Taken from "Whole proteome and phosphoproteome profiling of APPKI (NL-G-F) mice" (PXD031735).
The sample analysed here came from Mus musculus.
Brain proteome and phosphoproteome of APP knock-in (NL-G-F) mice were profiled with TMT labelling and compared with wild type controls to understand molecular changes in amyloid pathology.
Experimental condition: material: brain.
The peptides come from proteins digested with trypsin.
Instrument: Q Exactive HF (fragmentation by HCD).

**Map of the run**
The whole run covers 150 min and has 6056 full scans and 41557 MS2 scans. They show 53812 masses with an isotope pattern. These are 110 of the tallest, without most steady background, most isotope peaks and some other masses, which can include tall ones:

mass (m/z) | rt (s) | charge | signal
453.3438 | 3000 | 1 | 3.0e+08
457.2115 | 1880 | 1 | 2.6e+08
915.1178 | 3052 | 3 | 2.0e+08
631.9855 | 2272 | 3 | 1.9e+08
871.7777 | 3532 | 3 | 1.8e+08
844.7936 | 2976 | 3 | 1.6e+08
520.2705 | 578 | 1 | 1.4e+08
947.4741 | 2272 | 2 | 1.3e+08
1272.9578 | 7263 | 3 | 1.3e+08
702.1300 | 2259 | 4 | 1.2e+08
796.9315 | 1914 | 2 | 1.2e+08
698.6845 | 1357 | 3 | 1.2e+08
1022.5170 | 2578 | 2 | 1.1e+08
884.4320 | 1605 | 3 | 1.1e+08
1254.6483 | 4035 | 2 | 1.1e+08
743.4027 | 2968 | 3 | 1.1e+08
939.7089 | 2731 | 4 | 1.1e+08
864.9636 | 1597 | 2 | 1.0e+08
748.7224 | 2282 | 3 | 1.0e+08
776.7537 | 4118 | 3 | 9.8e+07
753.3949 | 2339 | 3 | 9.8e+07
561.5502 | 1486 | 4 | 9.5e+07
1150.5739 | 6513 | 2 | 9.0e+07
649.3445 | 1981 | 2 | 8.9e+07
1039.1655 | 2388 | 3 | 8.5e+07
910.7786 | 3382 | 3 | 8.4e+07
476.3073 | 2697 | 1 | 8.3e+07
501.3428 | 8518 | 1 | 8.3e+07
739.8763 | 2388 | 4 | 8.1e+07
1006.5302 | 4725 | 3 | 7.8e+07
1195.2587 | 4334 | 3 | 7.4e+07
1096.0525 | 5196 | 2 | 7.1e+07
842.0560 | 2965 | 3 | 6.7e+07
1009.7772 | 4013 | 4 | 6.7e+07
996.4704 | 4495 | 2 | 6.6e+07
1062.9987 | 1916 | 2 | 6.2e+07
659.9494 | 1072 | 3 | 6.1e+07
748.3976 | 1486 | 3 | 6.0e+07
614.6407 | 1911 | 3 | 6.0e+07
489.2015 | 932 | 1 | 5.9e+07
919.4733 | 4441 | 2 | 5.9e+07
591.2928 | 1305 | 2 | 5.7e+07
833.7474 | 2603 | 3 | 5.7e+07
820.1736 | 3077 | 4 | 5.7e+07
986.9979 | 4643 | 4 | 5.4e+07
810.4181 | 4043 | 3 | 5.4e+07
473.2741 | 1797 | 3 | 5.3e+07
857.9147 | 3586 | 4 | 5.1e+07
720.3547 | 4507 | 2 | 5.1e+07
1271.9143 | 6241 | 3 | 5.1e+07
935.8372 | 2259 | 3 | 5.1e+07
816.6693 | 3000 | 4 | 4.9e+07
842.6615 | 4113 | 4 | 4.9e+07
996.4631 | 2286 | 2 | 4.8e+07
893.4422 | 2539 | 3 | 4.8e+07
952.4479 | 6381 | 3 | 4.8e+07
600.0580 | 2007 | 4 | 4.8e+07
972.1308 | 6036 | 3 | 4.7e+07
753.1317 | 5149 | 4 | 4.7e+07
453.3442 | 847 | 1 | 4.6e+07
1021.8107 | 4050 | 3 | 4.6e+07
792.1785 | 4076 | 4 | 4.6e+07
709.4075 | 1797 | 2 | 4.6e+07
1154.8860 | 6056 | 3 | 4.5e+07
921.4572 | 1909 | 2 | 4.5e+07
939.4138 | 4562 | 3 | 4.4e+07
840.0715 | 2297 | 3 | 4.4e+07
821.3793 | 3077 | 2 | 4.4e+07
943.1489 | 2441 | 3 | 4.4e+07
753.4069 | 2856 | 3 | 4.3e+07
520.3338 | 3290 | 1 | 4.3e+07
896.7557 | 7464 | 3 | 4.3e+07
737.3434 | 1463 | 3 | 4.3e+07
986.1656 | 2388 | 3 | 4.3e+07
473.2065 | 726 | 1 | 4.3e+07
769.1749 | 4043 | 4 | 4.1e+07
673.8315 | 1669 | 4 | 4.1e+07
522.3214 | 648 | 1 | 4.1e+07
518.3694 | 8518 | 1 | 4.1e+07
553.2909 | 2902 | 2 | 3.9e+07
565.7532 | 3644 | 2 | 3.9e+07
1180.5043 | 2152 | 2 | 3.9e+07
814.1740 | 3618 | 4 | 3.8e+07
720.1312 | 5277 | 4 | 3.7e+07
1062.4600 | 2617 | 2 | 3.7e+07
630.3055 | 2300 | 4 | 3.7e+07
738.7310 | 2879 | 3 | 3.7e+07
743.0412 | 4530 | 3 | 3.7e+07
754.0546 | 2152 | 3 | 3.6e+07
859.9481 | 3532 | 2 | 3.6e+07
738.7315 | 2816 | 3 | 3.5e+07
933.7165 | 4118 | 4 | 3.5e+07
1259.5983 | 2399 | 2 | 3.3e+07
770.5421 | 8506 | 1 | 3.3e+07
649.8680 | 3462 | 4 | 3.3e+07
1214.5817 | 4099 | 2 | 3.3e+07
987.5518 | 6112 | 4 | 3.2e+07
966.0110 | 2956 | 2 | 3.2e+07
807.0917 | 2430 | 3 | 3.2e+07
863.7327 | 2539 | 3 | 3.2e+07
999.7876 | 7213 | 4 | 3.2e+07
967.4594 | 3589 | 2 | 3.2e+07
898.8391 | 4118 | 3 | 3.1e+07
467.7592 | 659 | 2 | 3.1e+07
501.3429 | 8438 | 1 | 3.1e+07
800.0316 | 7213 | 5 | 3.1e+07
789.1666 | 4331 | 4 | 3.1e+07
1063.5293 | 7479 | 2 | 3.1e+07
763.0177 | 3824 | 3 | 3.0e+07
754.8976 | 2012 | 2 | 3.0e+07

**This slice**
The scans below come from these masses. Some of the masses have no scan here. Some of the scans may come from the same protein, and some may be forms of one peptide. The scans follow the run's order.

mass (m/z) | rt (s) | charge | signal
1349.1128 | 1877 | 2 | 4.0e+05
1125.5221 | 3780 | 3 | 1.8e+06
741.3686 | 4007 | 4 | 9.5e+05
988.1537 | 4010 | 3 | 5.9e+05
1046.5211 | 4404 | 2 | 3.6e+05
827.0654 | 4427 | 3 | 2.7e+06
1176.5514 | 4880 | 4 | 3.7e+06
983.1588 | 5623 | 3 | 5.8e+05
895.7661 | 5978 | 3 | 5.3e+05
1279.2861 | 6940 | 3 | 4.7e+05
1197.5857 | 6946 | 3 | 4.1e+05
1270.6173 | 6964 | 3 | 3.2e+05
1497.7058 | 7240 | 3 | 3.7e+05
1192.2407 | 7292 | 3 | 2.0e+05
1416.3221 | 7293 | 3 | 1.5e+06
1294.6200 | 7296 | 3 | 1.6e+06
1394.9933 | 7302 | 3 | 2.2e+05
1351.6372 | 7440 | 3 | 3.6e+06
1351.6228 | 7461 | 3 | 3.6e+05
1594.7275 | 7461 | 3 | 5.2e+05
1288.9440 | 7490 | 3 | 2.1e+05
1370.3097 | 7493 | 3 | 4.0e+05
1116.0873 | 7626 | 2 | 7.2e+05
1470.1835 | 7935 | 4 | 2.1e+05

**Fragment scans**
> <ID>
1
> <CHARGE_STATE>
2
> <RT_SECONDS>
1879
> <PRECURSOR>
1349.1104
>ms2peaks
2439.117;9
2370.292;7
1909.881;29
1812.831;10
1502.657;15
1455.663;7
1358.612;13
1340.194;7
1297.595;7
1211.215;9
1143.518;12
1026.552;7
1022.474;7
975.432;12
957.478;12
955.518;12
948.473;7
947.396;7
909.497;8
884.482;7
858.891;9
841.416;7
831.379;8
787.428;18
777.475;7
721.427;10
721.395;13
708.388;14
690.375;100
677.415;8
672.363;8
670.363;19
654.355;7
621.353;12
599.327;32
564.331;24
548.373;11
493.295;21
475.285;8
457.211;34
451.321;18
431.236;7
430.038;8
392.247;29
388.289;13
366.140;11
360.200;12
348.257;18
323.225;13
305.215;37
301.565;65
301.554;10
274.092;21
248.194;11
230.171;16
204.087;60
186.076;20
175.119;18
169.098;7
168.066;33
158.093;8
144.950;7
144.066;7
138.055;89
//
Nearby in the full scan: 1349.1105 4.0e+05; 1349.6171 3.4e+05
Peak identities: 158.093 (y1-NH3) | 175.119 (y1) | 305.215 (tag ion) | 360.200 (y4) | 392.247 (b1) | 431.236 (y5) | 475.285 (b2-H2O) | 493.295 (b2) | 564.331 (b3) | 599.327 (y7) | 621.353 (b4) | 670.363 (y8) | 690.375 (b5-H3PO4) | 787.428 (b6-H3PO4) | 831.379 (y9) | 884.482 (b7-H3PO4) | 955.518 (b8-H3PO4) | 975.432 (y11) | 1026.552 (b9-H3PO4) | 1143.518 (y13) | 1358.612 (y16) | 1502.657 (y18) | 1812.831 (y22) | 1909.881 (y23)
Candidate: [+304.2071]-STAGS[+79.9663]PPAAAGSGTGPAGSC[+58.0055]APAAGAGR
Confidence: 90%
Protein: Glucocorticoid-induced transcript 1 protein (Glcci1, Q8K3I9)

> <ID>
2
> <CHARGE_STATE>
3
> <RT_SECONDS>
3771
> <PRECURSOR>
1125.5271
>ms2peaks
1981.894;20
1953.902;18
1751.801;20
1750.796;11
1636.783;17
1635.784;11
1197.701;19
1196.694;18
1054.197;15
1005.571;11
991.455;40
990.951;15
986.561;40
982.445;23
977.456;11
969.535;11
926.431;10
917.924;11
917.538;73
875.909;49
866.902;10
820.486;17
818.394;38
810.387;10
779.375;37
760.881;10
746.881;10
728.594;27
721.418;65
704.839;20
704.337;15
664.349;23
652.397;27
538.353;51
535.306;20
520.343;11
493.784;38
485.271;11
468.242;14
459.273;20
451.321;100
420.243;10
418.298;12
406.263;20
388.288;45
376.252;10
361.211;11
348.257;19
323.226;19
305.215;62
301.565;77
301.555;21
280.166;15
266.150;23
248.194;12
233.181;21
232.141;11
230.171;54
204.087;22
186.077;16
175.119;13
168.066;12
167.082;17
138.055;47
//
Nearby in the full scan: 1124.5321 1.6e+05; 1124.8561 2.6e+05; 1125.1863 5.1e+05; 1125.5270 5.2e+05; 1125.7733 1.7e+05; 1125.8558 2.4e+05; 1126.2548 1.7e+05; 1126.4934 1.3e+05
Peak identities: 305.215 (tag ion) | 361.211 (y4-H3PO4 2+) | 406.263 (b1) | 451.321 (y1) | 459.273 (y6-H3PO4 2+) | 468.242 (b5 2+) | 520.343 (y2-H2O) | 535.306 (b2) | 538.353 (y2) | 652.397 (y3) | 664.349 (b3) | 704.337 (b9 2+) | 704.839 (b9 2+ iso1) | 721.418 (y4-H3PO4) | 760.881 (b10 2+) | 779.375 (b4) | 818.394 (b11 2+) | 820.486 (y5-H3PO4) | 866.902 (b12-H2O 2+) | 875.909 (b12 2+) | 917.538 (y6-H3PO4) | 917.924 (b13-NH3 2+) | 926.431 (b13 2+) | 982.445 (b14-NH3 2+) | 990.951 (b14 2+) | 991.455 (b14 2+ iso1) | 1635.784 (b11) | 1636.783 (b11 iso1) | 1750.796 (b12) | 1751.801 (b12 iso1)
Candidate: (+304.21)-TEEDRENTQIDDTEPLS(+79.97)PVS(+79.97)NSK(+304.21) with an M+2 precursor
Confidence: 99%
Protein: TP53-binding protein 1 (Tp53bp1, P70399)

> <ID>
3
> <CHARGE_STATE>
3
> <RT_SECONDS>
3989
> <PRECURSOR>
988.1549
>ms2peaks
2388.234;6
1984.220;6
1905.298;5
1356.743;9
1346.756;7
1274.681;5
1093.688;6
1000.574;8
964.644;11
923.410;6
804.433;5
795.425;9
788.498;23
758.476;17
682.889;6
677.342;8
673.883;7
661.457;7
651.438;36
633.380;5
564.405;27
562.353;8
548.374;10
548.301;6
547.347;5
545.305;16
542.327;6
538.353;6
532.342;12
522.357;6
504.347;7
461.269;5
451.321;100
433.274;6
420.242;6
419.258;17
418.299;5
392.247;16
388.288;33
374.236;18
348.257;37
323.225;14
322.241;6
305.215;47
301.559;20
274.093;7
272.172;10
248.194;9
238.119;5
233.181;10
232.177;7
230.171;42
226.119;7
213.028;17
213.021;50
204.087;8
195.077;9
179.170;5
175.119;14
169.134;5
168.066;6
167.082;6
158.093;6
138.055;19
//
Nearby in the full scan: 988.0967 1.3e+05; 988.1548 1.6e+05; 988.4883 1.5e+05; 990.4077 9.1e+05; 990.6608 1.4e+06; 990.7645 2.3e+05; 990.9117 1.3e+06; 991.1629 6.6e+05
Peak identities: 305.215 (tag ion) | 419.258 (b1) | 451.321 (y1) | 504.347 (a2) | 532.342 (b2) | 547.347 (b4 2+) | 564.405 (y2) | 651.438 (y3) | 788.498 (y4) | 964.644 (b3) | 1000.574 (y6-CH4SO) | 1093.688 (b4) | 1274.681 (y8-NH3) | 1356.743 (y9-CH4SO)
Candidate: (+304.21)-NLK(+304.21)ES(+79.97)S(+79.97)DENLM(+15.99)EHSLK(+304.21)
Confidence: 99%
Protein: Bone morphogenetic protein receptor type-2 (Bmpr2, O35607)

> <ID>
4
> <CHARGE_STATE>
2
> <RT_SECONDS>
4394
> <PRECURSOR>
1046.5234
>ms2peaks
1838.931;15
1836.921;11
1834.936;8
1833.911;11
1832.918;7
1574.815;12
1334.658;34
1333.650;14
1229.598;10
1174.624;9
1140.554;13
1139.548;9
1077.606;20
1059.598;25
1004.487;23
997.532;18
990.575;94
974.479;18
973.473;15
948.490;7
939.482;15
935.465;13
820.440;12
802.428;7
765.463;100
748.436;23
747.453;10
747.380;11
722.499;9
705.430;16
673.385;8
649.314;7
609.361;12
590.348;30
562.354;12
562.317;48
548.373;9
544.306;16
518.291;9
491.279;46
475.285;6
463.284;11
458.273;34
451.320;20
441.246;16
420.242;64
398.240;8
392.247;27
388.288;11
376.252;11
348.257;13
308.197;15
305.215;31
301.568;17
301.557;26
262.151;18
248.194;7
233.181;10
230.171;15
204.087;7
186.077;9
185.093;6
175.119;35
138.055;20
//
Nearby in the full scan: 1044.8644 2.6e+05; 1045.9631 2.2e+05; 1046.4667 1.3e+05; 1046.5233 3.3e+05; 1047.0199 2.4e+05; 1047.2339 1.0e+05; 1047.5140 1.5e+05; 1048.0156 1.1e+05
Peak identities: 175.119 (y1) | 185.093 (internal PS) | 305.215 (tag ion) | 308.197 (internal PPL) | 392.247 (a1) | 420.242 (b1) | 441.246 (y4-NH3) | 458.273 (y4) | 463.284 (a2) | 491.279 (b2) | 562.354 (a3) | 590.348 (b3) | 673.385 (b4-H2O) | 747.453 (y7-H2O) | 748.436 (y7-NH3) | 765.463 (y7) | 802.428 (b5-H2O) | 820.440 (b5) | 935.465 (b6) | 990.575 (y9) | 997.532 (p-H3PO4 2+) | 1004.487 (b7-H3PO4) | 1059.598 (y10-H3PO4) | 1140.554 (y10-NH3) | 1174.624 (y11-H3PO4) | 1229.598 (b9-H3PO4) | 1574.815 (y15-H3PO4)
Candidate: (+304.21)-DAVTEDS(+79.97)PQPPLPSVR
Confidence: 99%
Protein: TP53-binding protein 1 (Tp53bp1, P70399)

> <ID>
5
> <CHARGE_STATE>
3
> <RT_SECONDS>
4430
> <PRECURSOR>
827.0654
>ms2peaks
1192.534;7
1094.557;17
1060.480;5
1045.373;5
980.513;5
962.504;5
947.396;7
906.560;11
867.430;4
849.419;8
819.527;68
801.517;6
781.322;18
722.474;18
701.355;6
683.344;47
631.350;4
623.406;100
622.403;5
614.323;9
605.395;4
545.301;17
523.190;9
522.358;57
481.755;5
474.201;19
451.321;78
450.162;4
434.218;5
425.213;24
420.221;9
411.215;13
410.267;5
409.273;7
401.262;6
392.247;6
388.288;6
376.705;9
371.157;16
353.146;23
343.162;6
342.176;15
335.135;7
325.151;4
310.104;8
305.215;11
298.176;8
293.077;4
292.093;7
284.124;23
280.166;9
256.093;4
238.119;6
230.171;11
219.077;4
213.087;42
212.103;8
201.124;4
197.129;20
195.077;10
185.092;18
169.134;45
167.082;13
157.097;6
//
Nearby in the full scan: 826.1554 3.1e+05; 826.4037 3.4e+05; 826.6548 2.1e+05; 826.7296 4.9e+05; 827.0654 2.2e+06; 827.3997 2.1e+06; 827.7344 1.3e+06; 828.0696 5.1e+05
Peak identities: no ion series assigned
Candidate: no confident match

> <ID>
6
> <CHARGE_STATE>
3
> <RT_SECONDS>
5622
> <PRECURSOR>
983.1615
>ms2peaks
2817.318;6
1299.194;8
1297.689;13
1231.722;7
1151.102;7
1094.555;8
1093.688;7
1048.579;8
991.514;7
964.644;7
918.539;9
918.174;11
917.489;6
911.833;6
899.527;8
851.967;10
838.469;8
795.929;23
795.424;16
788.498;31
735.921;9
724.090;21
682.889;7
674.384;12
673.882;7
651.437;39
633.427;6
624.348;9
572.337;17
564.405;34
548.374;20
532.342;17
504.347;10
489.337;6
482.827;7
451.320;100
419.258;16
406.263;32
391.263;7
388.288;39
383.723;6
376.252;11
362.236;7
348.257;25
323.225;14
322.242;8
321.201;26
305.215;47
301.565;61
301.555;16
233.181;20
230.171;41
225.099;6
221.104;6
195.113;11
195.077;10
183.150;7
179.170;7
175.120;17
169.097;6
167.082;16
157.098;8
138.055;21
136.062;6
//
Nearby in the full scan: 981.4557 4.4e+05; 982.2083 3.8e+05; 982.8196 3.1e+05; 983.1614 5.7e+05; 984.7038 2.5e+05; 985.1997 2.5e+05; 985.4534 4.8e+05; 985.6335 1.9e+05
Peak identities: 305.215 (tag ion) | 391.263 (a1) | 419.258 (b1) | 451.320 (y1) | 482.827 (b3 2+) | 504.347 (a2) | 532.342 (b2) | 564.405 (y2) | 633.427 (y3-H2O) | 651.437 (y3) | 788.498 (y4) | 899.527 (y5-H2O) | 964.644 (b3) | 1048.579 (y6) | 1093.688 (b4)
Candidate: (+304.21)-NLK(+304.21)ES(+79.97)S(+79.97)DENLMEHSLK(+304.21) with an M+1 precursor
Confidence: 98%
Protein: Bone morphogenetic protein receptor type-2 (Bmpr2, O35607)

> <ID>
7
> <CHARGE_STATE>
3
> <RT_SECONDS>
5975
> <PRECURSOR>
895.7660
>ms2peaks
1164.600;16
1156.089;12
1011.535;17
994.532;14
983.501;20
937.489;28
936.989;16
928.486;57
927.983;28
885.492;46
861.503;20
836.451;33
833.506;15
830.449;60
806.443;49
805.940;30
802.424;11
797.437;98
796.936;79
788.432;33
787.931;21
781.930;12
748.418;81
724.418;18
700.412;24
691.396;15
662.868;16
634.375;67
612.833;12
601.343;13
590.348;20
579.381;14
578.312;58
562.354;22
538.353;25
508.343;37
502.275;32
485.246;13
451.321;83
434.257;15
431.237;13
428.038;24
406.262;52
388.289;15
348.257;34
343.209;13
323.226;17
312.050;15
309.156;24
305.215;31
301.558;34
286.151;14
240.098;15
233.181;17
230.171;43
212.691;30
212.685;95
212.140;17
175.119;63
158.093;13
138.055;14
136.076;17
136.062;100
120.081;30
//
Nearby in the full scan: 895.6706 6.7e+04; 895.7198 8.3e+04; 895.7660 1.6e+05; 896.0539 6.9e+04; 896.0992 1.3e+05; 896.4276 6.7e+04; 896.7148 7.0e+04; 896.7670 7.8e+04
Peak identities: 120.081 (immonium F) | 158.093 (y1-NH3) | 175.119 (y1) | 286.151 (y2-NH3) | 305.215 (tag ion) | 406.262 (b1) | 431.237 (y3) | 485.246 (y4-NH3) | 502.275 (y4) | 601.343 (y5) | 612.833 (y12-H3PO4 2+) | 634.375 (b3) | 700.412 (y6) | 885.492 (y8) | 983.501 (b6) | 1011.535 (y10-H3PO4)
Candidate: (+304.21)-TIDFDSLS(+79.97)VGRGS(+79.97)GQVVAQQR with an M+1 precursor
Confidence: 85%
Runners-up: (+304.21)-TIDFDS(+79.97)LSVGRGS(+79.97)GQVVAQQR with an M+1 precursor (confidence 15%)
Protein: Dihydropyrimidinase-related protein 2 (Dpysl2, A0AAQ4VMY7)

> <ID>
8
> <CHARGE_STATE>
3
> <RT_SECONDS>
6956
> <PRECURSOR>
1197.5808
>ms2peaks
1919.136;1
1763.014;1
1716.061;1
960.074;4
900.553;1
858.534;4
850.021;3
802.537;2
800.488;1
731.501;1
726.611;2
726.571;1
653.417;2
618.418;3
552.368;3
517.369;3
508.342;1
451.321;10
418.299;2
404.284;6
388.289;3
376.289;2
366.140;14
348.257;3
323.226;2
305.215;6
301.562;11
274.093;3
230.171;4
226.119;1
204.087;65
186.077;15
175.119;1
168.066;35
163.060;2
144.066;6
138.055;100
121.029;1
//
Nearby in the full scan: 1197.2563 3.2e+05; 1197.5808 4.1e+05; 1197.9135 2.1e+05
Peak identities: 138.055 (HexNAc fragment oxonium) | 144.066 (HexNAc fragment oxonium) | 168.066 (HexNAc-2H2O oxonium) | 186.077 (HexNAc-H2O oxonium) | 204.087 (HexNAc oxonium) | 305.215 (tag ion) | 366.140 (HexHexNAc oxonium) | 376.289 (a1) | 404.284 (b1) | 451.321 (y1) | 517.369 (b2) | 552.368 (y2) | 618.418 (b3) | 653.417 (y3) | 731.501 (b4) | 800.488 (y4) | 802.537 (b5) | 858.534 (Y0 2+) | 960.074 (Y1 2+) | 1716.061 (Y0) | 1919.136 (Y1)
Candidate: (+304.21)-VLTLANFTTK(+304.21) with an N-glycan of about 1874 Da, composition not settled, taking the precursor as the M+1 isotope peak
Confidence: 90%
Protein: Thy-1 membrane glycoprotein (Thy1, P01831)

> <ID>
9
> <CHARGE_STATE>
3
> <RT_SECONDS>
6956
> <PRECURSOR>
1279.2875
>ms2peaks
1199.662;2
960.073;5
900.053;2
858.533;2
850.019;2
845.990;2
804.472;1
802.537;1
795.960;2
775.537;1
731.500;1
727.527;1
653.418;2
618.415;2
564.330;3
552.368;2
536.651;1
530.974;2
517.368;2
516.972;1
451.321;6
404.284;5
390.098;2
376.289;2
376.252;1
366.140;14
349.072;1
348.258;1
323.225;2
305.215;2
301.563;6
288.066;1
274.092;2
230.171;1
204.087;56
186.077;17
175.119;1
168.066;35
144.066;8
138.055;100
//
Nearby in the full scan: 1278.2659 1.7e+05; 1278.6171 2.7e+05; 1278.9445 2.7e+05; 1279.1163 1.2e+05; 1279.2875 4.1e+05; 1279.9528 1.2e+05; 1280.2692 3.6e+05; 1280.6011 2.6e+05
Peak identities: 138.055 (HexNAc fragment oxonium) | 144.066 (HexNAc fragment oxonium) | 168.066 (HexNAc-2H2O oxonium) | 186.077 (HexNAc-H2O oxonium) | 204.087 (HexNAc oxonium) | 305.215 (tag ion) | 366.140 (HexHexNAc oxonium) | 376.289 (a1) | 404.284 (b1) | 451.321 (y1) | 517.368 (b2) | 552.368 (y2) | 618.415 (b3) | 653.418 (y3) | 731.500 (b4) | 802.537 (b5) | 858.533 (Y0 2+) | 960.073 (Y1 2+)
Candidate: (+304.21)-VLTLANFTTK(+304.21), glycosylated (about 2118 Da of glycan, composition uncertain), taking the precursor as the M+2 isotope peak
Confidence: 90%
Protein: Thy-1 membrane glycoprotein (Thy1, P01831)

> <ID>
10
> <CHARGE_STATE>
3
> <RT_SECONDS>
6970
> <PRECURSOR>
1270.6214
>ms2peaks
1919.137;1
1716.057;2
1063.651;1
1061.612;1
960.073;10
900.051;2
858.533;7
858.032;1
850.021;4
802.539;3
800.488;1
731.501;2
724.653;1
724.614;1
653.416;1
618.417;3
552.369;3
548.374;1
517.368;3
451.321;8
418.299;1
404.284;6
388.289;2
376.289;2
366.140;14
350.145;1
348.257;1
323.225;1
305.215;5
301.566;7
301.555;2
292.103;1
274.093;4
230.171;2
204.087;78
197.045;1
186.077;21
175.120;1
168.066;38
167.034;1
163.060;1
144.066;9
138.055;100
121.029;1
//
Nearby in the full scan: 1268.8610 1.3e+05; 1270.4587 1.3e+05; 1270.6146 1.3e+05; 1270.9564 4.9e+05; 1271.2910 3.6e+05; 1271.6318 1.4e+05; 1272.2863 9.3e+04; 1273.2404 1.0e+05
Peak identities: 138.055 (HexNAc fragment oxonium) | 144.066 (HexNAc fragment oxonium) | 168.066 (HexNAc-2H2O oxonium) | 186.077 (HexNAc-H2O oxonium) | 204.087 (HexNAc oxonium) | 305.215 (tag ion) | 366.140 (HexHexNAc oxonium) | 376.289 (a1) | 404.284 (b1) | 451.321 (y1) | 517.368 (b2) | 552.369 (y2) | 618.417 (b3) | 653.416 (y3) | 731.501 (b4) | 800.488 (y4) | 802.539 (b5) | 858.533 (Y0 2+) | 960.073 (Y1 2+) | 1061.612 (Y2 2+) | 1063.651 (b7) | 1716.057 (Y0) | 1919.137 (Y1)
Candidate: (+304.21)-VLTLANFTTK(+304.21) with an N-glycan of about 2093 Da, composition not settled, taking the precursor as the M+1 isotope peak
Confidence: 90%
Protein: Thy-1 membrane glycoprotein (Thy1, P01831)

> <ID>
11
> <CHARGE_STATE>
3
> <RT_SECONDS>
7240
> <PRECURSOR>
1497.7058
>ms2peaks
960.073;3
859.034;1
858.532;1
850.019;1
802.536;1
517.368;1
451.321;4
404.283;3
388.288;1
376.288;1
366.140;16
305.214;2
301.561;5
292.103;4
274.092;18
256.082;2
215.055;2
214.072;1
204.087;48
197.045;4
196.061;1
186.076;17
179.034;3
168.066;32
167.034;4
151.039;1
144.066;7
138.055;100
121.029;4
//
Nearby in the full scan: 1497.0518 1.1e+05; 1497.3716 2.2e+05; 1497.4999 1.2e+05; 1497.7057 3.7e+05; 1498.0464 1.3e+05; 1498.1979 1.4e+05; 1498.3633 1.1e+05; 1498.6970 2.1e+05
Peak identities: 138.055 (HexNAc fragment oxonium) | 144.066 (HexNAc fragment oxonium) | 168.066 (HexNAc-2H2O oxonium) | 186.076 (HexNAc-H2O oxonium) | 204.087 (HexNAc oxonium) | 274.092 (NeuAc-H2O oxonium) | 292.103 (NeuAc oxonium) | 305.214 (tag ion) | 366.140 (HexHexNAc oxonium) | 376.288 (a1) | 404.283 (b1) | 451.321 (y1) | 517.368 (b2) | 802.536 (b5) | 858.532 (Y0 2+) | 859.034 (Y0 2+ iso1) | 960.073 (Y1 2+)
Candidate: (+304.21)-VLTLANFTTK(+304.21) with an N-glycan of about 2774 Da, composition not settled, taking the precursor as the M+1 isotope peak
Confidence: 90%
Protein: Thy-1 membrane glycoprotein (Thy1, P01831)

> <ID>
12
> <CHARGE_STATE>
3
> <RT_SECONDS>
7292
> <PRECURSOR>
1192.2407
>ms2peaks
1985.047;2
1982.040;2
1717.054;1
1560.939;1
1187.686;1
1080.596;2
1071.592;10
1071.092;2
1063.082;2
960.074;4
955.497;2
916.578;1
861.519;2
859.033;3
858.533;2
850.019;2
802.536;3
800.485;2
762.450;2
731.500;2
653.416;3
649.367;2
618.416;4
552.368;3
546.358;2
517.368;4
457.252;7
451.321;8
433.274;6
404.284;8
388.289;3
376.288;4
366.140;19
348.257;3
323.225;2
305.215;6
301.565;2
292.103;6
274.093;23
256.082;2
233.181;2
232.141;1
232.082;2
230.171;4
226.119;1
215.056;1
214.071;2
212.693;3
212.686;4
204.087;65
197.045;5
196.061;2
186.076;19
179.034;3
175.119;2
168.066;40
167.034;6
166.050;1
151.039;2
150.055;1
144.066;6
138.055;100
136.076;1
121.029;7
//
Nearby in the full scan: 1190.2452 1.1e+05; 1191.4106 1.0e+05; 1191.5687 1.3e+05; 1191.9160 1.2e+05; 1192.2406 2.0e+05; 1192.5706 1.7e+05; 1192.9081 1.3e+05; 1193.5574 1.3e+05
Peak identities: 138.055 (HexNAc fragment oxonium) | 144.066 (HexNAc fragment oxonium) | 168.066 (HexNAc-2H2O oxonium) | 186.076 (HexNAc-H2O oxonium) | 204.087 (HexNAc oxonium) | 274.093 (NeuAc-H2O oxonium) | 292.103 (NeuAc oxonium) | 305.215 (tag ion) | 366.140 (HexHexNAc oxonium) | 376.288 (a1) | 404.284 (b1) | 451.321 (y1) | 517.368 (b2) | 552.368 (y2) | 618.416 (b3) | 653.416 (y3) | 731.500 (b4) | 800.485 (y4) | 802.536 (b5) | 858.533 (Y0 2+) | 859.033 (Y0 2+ iso1) | 916.578 (b6) | 960.074 (Y1 2+)
Candidate: (+304.21)-VLTLANFTTK(+304.21) plus an N-glycan near 1857 Da; its composition is open, taking the precursor as the M+2 isotope peak
Confidence: 90%
Protein: Thy-1 membrane glycoprotein (Thy1, P01831)

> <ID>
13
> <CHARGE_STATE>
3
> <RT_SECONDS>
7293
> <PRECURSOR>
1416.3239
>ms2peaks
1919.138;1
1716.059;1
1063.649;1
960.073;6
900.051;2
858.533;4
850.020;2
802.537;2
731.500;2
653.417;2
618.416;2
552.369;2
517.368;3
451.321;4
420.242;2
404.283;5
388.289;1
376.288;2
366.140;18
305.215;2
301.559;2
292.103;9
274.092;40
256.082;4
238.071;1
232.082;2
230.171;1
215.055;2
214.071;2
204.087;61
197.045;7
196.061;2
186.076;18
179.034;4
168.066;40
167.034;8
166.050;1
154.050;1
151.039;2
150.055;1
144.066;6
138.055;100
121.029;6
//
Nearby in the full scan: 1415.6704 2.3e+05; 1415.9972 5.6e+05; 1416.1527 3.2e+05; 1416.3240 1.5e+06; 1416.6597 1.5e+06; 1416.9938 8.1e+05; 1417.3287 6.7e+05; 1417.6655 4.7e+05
Peak identities: 138.055 (HexNAc fragment oxonium) | 144.066 (HexNAc fragment oxonium) | 168.066 (HexNAc-2H2O oxonium) | 186.076 (HexNAc-H2O oxonium) | 204.087 (HexNAc oxonium) | 274.092 (NeuAc-H2O oxonium) | 292.103 (NeuAc oxonium) | 305.215 (tag ion) | 366.140 (HexHexNAc oxonium) | 376.288 (a1) | 404.283 (b1) | 451.321 (y1) | 517.368 (b2) | 552.369 (y2) | 618.416 (b3) | 653.417 (y3) | 731.500 (b4) | 802.537 (b5) | 858.533 (Y0 2+) | 960.073 (Y1 2+) | 1063.649 (b7) | 1716.059 (Y0) | 1919.138 (Y1)
Candidate: (+304.21)-VLTLAN(+2528.88)FTTK(+304.21) with an M+2 precursor
Confidence: 90%
Protein: Thy-1 membrane glycoprotein (Thy1, P01831)

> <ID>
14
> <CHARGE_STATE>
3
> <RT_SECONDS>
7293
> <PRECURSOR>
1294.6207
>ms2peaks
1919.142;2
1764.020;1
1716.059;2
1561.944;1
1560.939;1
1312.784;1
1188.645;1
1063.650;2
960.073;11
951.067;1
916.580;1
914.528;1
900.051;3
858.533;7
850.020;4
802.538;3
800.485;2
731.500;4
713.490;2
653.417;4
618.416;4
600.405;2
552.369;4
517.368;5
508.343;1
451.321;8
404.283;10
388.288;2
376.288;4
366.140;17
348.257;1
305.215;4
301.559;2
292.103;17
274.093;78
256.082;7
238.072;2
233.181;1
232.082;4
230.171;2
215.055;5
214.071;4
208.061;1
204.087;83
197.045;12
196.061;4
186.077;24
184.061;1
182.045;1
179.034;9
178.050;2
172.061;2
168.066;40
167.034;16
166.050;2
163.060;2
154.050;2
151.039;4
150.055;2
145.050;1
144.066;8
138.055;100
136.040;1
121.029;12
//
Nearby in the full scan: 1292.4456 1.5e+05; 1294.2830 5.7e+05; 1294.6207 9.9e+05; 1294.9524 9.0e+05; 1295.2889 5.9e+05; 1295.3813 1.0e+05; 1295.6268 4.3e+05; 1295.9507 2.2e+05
Peak identities: 138.055 (HexNAc fragment oxonium) | 144.066 (HexNAc fragment oxonium) | 168.066 (HexNAc-2H2O oxonium) | 186.077 (HexNAc-H2O oxonium) | 204.087 (HexNAc oxonium) | 274.093 (NeuAc-H2O oxonium) | 292.103 (NeuAc oxonium) | 305.215 (tag ion) | 366.140 (HexHexNAc oxonium) | 376.288 (a1) | 404.283 (b1) | 451.321 (y1) | 517.368 (b2) | 552.369 (y2) | 600.405 (b3-H2O) | 618.416 (b3) | 653.417 (y3) | 713.490 (b4-H2O) | 731.500 (b4) | 800.485 (y4) | 802.538 (b5) | 858.533 (Y0 2+) | 914.528 (y5) | 916.580 (b6) | 960.073 (Y1 2+) | 1063.650 (b7) | 1312.784 (y9) | 1716.059 (Y0) | 1919.142 (Y1)
Candidate: (+304.21)-VLTLANFTTK(+304.21) with an N-glycan of about 2165 Da, composition not settled, taking the precursor as the M+1 isotope peak
Confidence: 90%
Protein: Thy-1 membrane glycoprotein (Thy1, P01831)

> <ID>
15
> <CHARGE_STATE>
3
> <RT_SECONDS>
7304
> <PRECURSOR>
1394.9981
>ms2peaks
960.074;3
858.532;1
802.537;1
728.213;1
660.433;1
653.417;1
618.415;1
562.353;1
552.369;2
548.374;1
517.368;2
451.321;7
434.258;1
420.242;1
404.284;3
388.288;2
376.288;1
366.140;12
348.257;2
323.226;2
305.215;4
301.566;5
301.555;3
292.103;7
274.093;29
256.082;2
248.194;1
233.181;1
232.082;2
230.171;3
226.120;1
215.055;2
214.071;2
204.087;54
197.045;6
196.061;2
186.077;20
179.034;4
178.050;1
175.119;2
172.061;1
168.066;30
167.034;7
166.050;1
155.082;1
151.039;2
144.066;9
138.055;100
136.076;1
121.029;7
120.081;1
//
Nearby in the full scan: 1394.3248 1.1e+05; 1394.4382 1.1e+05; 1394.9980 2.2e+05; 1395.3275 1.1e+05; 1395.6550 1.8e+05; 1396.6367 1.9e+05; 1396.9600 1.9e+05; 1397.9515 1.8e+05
Peak identities: 120.081 (immonium F) | 138.055 (HexNAc fragment oxonium) | 144.066 (HexNAc fragment oxonium) | 168.066 (HexNAc-2H2O oxonium) | 186.077 (HexNAc-H2O oxonium) | 204.087 (HexNAc oxonium) | 305.215 (tag ion) | 366.140 (HexHexNAc oxonium) | 376.288 (a1) | 404.284 (b1) | 451.321 (y1) | 517.368 (b2) | 552.369 (y2) | 618.415 (b3) | 653.417 (y3) | 802.537 (b5) | 858.532 (Y0 2+) | 960.074 (Y1 2+)
Candidate: (+304.21)-VLTLANFTTK(+304.21) carrying about 2467 Da of N-glycan of unsettled composition
Confidence: 90%
Protein: Thy-1 membrane glycoprotein (Thy1, P01831)

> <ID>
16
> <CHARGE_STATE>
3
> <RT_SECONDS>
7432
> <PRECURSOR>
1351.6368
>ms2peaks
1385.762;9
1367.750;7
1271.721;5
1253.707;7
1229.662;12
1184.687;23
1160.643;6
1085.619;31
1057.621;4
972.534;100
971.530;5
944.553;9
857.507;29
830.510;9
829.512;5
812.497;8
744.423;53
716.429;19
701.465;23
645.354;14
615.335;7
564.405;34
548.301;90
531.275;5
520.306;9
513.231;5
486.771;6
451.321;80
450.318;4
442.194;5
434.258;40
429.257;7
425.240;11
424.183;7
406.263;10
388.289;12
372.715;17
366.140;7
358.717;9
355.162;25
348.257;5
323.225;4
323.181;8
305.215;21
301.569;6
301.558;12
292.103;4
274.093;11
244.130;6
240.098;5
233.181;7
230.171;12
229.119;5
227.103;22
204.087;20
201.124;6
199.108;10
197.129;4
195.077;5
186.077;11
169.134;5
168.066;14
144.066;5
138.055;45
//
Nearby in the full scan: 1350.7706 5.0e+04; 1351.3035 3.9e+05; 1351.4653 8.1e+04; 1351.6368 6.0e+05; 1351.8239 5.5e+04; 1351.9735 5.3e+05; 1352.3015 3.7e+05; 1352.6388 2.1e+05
Peak identities: 169.134 (internal PV-CO) | 197.129 (internal PV) | 199.108 (internal PE-CO) | 201.124 (internal LD-CO) | 227.103 (internal PE) | 229.119 (internal LD) | 305.215 (tag ion) | 355.162 (internal PEQ) | 406.263 (a1) | 425.240 (internal PVLD) | 434.258 (b1) | 442.194 (internal PEQS) | 451.321 (y1) | 513.231 (internal PEQSA) | 520.306 (a2) | 531.275 (b2-NH3) | 548.301 (b2) | 564.405 (y2) | 645.354 (b3) | 701.465 (y3) | 716.429 (a4) | 744.423 (b4) | 812.497 (y4-H2O) | 829.512 (a5) | 830.510 (y4) | 857.507 (b5) | 944.553 (y5) | 972.534 (b6) | 1057.621 (a7) | 1085.619 (b7) | 1160.643 (y7-H3PO4) | 1184.687 (b8) | 1253.707 (b9-H2O) | 1271.721 (b9) | 1367.750 (b10-H2O) | 1385.762 (b10)
Candidate: (+304.21)-ENPVLDIVSNPEQSAVEQGDSNS(+79.97)S(+79.97)FNEHLK(+304.21) with an M+1 precursor
Confidence: 40%
Runners-up: (+304.21)-ENPVLDIVSNPEQSAVEQGDS(+79.97)NSS(+79.97)FNEHLK(+304.21) with an M+1 precursor (confidence 30%); (+304.21)-ENPVLDIVSNPEQS(+79.97)AVEQGDSNSS(+79.97)FNEHLK(+304.21) with an M+1 precursor (confidence 15%)
Protein: TP53-binding protein 1 (Tp53bp1, P70399)

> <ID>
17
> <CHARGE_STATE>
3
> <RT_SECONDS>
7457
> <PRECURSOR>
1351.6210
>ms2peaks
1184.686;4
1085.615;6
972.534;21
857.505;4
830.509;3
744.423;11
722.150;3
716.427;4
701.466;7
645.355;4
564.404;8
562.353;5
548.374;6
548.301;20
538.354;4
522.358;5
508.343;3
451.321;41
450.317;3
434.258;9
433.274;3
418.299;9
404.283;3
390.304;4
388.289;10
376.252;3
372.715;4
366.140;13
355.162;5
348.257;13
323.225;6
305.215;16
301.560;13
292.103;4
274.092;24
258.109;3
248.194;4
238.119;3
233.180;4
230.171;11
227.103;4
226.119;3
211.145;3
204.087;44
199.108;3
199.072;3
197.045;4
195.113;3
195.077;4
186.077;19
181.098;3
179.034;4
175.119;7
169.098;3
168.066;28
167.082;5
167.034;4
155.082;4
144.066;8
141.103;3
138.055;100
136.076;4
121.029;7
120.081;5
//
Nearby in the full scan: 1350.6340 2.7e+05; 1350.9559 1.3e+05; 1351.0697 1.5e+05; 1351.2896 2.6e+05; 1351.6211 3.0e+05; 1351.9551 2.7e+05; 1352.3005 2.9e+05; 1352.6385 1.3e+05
Peak identities: 120.081 (immonium F) | 305.215 (tag ion) | 355.162 (internal PEQ) | 434.258 (b1) | 451.321 (y1) | 548.301 (b2) | 564.404 (y2) | 645.355 (b3) | 701.466 (y3) | 716.427 (a4) | 744.423 (b4) | 830.509 (y4) | 857.505 (b5) | 972.534 (b6) | 1085.615 (b7) | 1184.686 (b8)
Candidate: (+304.21)-ENPVLDIVS(+79.97)NPEQS(+79.97)AVEQGDSNSSFN(+0.98)EHLK(+304.21)
Confidence: 10%
Runners-up: (+304.21)-ENPVLDIVS(+79.97)N(+0.98)PEQS(+79.97)AVEQGDSNSSFNEHLK(+304.21) (confidence 10%); (+304.21)-ENPVLDIVS(+79.97)NPEQS(+79.97)AVEQGDSN(+0.98)SSFNEHLK(+304.21) (confidence 10%); (+304.21)-ENPVLDIVS(+79.97)NPEQSAVEQGDS(+79.97)NSSFNEHLK(+304.21) with an M+1 precursor (confidence 5%)
Protein: TP53-binding protein 1 (Tp53bp1, P70399), if the peptide is right

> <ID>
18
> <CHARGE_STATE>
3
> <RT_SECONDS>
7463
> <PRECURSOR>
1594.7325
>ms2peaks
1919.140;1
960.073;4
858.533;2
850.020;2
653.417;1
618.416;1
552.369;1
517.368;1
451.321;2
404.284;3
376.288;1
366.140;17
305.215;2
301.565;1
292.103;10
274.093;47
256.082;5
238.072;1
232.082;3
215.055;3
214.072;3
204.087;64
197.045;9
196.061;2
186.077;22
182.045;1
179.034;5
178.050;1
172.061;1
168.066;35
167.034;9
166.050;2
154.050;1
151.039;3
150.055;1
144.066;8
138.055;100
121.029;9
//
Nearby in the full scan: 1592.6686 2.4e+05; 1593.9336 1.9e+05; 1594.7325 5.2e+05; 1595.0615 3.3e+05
Peak identities: 138.055 (HexNAc fragment oxonium) | 144.066 (HexNAc fragment oxonium) | 168.066 (HexNAc-2H2O oxonium) | 186.077 (HexNAc-H2O oxonium) | 204.087 (HexNAc oxonium) | 274.093 (NeuAc-H2O oxonium) | 292.103 (NeuAc oxonium) | 305.215 (tag ion) | 366.140 (HexHexNAc oxonium) | 376.288 (a1) | 404.284 (b1) | 451.321 (y1) | 517.368 (b2) | 552.369 (y2) | 618.416 (b3) | 653.417 (y3) | 858.533 (Y0 2+) | 960.073 (Y1 2+) | 1919.140 (Y1)
Candidate: (+304.21)-VLTLANFTTK(+304.21) carrying about 3065 Da of N-glycan of unsettled composition, taking the precursor as the M+1 isotope peak
Confidence: 90%
Protein: Thy-1 membrane glycoprotein (Thy1, P01831)

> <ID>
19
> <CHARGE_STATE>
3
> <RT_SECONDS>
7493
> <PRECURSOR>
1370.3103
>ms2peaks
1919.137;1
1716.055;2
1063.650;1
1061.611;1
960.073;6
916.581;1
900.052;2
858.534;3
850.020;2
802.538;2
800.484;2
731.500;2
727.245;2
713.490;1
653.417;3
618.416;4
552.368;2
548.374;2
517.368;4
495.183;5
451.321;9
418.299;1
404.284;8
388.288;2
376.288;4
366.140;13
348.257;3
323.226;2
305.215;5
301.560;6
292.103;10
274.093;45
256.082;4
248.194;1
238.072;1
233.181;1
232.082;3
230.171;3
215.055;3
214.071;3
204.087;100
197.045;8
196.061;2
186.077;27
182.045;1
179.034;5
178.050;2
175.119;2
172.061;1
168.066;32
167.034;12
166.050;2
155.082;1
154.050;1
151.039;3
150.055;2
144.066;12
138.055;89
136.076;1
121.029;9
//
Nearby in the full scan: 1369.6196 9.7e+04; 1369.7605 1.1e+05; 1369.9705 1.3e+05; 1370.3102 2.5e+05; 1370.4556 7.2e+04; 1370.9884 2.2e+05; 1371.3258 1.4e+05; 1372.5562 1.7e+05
Peak identities: 138.055 (HexNAc fragment oxonium) | 144.066 (HexNAc fragment oxonium) | 168.066 (HexNAc-2H2O oxonium) | 186.077 (HexNAc-H2O oxonium) | 204.087 (HexNAc oxonium) | 274.093 (NeuAc-H2O oxonium) | 292.103 (NeuAc oxonium) | 305.215 (tag ion) | 366.140 (HexHexNAc oxonium) | 376.288 (a1) | 404.284 (b1) | 451.321 (y1) | 517.368 (b2) | 552.368 (y2) | 618.416 (b3) | 653.417 (y3) | 713.490 (b4-H2O) | 731.500 (b4) | 800.484 (y4) | 802.538 (b5) | 858.534 (Y0 2+) | 916.581 (b6) | 960.073 (Y1 2+) | 1061.611 (Y2 2+) | 1063.650 (b7) | 1716.055 (Y0) | 1919.137 (Y1)
Candidate: (+304.21)-VLTLANFTTK(+304.21), glycosylated (about 2393 Da of glycan, composition uncertain)
Confidence: 90%
Protein: Thy-1 membrane glycoprotein (Thy1, P01831)

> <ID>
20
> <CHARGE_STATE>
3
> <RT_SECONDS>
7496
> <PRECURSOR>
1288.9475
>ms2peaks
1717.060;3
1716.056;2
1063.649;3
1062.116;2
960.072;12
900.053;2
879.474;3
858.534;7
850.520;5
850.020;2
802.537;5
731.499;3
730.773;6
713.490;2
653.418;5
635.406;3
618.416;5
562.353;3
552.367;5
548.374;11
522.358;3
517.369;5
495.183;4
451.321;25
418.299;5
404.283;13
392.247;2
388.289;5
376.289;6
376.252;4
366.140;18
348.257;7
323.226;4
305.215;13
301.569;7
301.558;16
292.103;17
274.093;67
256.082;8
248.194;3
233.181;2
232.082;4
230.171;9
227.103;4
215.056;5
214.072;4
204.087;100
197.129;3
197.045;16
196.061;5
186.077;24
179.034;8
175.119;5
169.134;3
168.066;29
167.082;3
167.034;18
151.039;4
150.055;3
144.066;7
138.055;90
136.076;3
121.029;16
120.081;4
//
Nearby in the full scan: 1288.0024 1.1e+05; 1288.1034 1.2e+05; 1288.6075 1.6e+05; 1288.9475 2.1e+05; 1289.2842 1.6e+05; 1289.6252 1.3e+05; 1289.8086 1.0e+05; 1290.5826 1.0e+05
Peak identities: 120.081 (immonium F) | 138.055 (HexNAc fragment oxonium) | 144.066 (HexNAc fragment oxonium) | 168.066 (HexNAc-2H2O oxonium) | 186.077 (HexNAc-H2O oxonium) | 204.087 (HexNAc oxonium) | 274.093 (NeuAc-H2O oxonium) | 292.103 (NeuAc oxonium) | 305.215 (tag ion) | 366.140 (HexHexNAc oxonium) | 376.289 (a1) | 404.283 (b1) | 451.321 (y1) | 517.369 (b2) | 552.367 (y2) | 618.416 (b3) | 635.406 (y3-H2O) | 653.418 (y3) | 713.490 (b4-H2O) | 731.499 (b4) | 802.537 (b5) | 858.534 (Y0 2+) | 960.072 (Y1 2+) | 1063.649 (b7) | 1716.056 (Y0) | 1717.060 (Y0 iso1)
Candidate: (+304.21)-VLTLANFTTK(+304.21), glycosylated (about 2148 Da of glycan, composition uncertain), taking the precursor as the M+1 isotope peak
Confidence: 90%
Protein: Thy-1 membrane glycoprotein (Thy1, P01831)

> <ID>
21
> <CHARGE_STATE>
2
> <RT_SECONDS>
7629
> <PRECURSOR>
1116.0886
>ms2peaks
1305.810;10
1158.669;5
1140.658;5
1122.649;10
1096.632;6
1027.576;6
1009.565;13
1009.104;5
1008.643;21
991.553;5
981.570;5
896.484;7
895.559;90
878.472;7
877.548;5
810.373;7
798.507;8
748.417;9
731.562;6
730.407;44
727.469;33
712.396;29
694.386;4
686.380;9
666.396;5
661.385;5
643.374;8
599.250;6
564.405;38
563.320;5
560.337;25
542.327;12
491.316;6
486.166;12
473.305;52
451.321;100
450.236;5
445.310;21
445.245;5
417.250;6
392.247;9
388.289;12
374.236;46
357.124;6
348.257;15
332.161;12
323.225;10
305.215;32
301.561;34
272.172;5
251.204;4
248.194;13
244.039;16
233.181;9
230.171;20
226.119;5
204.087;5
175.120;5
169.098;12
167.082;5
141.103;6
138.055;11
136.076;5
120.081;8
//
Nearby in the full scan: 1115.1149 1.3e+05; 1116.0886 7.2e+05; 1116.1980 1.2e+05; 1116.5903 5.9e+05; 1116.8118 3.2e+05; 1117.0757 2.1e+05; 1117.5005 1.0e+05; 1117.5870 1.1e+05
Peak identities: 136.076 (immonium Y) | 141.103 (internal PA-CO) | 169.098 (internal PA) | 305.215 (tag ion) | 332.161 (internal PAY) | 392.247 (b1) | 445.245 (internal LPAY) | 451.321 (y1) | 473.305 (b2-H2O) | 491.316 (b2) | 560.337 (b3-H3PO4) | 564.405 (y2) | 661.385 (b4-H3PO4) | 727.469 (y3) | 798.507 (y4) | 895.559 (y5) | 1008.643 (y6) | 1305.810 (y9)
Candidate: (+304.21)-SVS(+79.97)TS(+79.97)PSILPAYLK(+304.21)
Confidence: 65%
Runners-up: (+304.21)-S(+79.97)VSTS(+79.97)PSILPAYLK(+304.21) (confidence 10%); (+304.21)-SVST(+79.97)S(+79.97)PSILPAYLK(+304.21) (confidence 10%); (+304.21)-SVS(+79.97)TSPS(+79.97)ILPAYLK(+304.21) (confidence 10%)
Protein: G protein-regulated inducer of neurite outgrowth 3 (Gprin3, Q8BWS5)

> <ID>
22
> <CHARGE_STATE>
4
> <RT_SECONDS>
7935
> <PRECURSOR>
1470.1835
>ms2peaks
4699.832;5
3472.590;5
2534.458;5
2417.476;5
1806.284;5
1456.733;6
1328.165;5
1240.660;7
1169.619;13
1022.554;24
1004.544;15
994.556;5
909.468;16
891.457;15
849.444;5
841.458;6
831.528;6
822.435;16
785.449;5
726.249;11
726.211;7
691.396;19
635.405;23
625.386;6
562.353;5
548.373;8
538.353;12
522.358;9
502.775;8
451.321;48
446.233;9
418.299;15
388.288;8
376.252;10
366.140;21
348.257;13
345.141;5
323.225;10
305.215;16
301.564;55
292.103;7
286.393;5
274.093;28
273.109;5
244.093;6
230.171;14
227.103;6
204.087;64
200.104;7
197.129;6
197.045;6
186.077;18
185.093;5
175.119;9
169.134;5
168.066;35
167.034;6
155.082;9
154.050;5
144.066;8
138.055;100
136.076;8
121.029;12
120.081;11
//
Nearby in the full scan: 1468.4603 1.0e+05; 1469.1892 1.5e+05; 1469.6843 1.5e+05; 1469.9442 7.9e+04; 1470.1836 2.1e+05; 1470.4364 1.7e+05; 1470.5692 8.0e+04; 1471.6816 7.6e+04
Peak identities: no ion series assigned
Candidate: unknown

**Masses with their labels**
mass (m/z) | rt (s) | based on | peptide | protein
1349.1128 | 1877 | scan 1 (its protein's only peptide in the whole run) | [+304.2071]-STAGS[+79.9663]PPAAAGSGTGPAGSC[+58.0055]APAAGAGR | Glcci1 (rests on one peptide)
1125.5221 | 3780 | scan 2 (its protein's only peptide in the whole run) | (+304.21)-TEEDRENTQIDDTEPLS(+79.97)PVS(+79.97)NSK(+304.21) with an M+2 precursor | Tp53bp1 (rests on one peptide)
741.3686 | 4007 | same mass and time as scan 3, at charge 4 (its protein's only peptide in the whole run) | (+304.21)-NLK(+304.21)ES(+79.97)S(+79.97)DENLM(+15.99)EHSLK(+304.21) | Bmpr2 (rests on one peptide)
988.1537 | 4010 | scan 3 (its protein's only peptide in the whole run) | (+304.21)-NLK(+304.21)ES(+79.97)S(+79.97)DENLM(+15.99)EHSLK(+304.21) | Bmpr2 (rests on one peptide)
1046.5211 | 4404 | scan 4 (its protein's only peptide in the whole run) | (+304.21)-DAVTEDS(+79.97)PQPPLPSVR | Tp53bp1 (rests on one peptide)
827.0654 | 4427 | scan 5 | unlabelled | -
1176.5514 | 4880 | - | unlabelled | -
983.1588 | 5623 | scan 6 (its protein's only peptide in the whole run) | (+304.21)-NLK(+304.21)ES(+79.97)S(+79.97)DENLMEHSLK(+304.21) with an M+1 precursor | Bmpr2 (rests on one peptide)
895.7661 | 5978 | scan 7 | (+304.21)-TIDFDSLS(+79.97)VGRGS(+79.97)GQVVAQQR with an M+1 precursor (site uncertain) | Dpysl2
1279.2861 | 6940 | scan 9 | (+304.21)-VLTLANFTTK(+304.21) with an N-glycan of about 2118 Da, composition not settled, taking the precursor as the M+2 isotope peak | Thy1
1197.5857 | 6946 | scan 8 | (+304.21)-VLTLANFTTK(+304.21) with an N-glycan of about 1874 Da, composition not settled, taking the precursor as the M+1 isotope peak | Thy1
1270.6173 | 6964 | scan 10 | (+304.21)-VLTLANFTTK(+304.21), glycosylated (about 2093 Da of glycan, composition uncertain), taking the precursor as the M+1 isotope peak | Thy1
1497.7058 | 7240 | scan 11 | (+304.21)-VLTLANFTTK(+304.21), glycosylated (about 2774 Da of glycan, composition uncertain), taking the precursor as the M+1 isotope peak | Thy1
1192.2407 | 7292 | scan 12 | (+304.21)-VLTLANFTTK(+304.21) plus an N-glycan near 1857 Da; its composition is open, taking the precursor as the M+2 isotope peak | Thy1
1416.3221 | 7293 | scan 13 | (+304.21)-VLTLAN(+2528.88)FTTK(+304.21) with an M+2 precursor | Thy1
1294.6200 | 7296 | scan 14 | (+304.21)-VLTLANFTTK(+304.21) carrying about 2165 Da of N-glycan of unsettled composition, taking the precursor as the M+1 isotope peak | Thy1
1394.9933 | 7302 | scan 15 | (+304.21)-VLTLANFTTK(+304.21) carrying about 2467 Da of N-glycan of unsettled composition | Thy1
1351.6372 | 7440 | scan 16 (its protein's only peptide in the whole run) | (+304.21)-ENPVLDIVSNPEQSAVEQGDSNS(+79.97)S(+79.97)FNEHLK(+304.21) with an M+1 precursor (site uncertain) | Tp53bp1 (rests on one peptide)
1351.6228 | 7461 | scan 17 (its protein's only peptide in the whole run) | (+304.21)-ENPVLDIVS(+79.97)NPEQS(+79.97)AVEQGDSNSSFN(+0.98)EHLK(+304.21) (only a guess) | Tp53bp1, if the peptide is right (rests on one peptide)
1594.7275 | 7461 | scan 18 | (+304.21)-VLTLANFTTK(+304.21), glycosylated (about 3065 Da of glycan, composition uncertain), taking the precursor as the M+1 isotope peak | Thy1
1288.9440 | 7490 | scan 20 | (+304.21)-VLTLANFTTK(+304.21), glycosylated (about 2148 Da of glycan, composition uncertain), taking the precursor as the M+1 isotope peak | Thy1
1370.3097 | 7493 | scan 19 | (+304.21)-VLTLANFTTK(+304.21) carrying about 2393 Da of N-glycan of unsettled composition | Thy1
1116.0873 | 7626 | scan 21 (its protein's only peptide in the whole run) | (+304.21)-SVS(+79.97)TS(+79.97)PSILPAYLK(+304.21) (site uncertain) | Gprin3 (rests on one peptide)
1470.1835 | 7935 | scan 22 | unlabelled | -

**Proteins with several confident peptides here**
- Scans 2, 4 and 16: 3 peptides of TP53-binding protein 1 (Tp53bp1, P70399). These scans cover residues 60-89, 536-558 and 816-831 of its 1969 residues. Scan 17 may belong here too.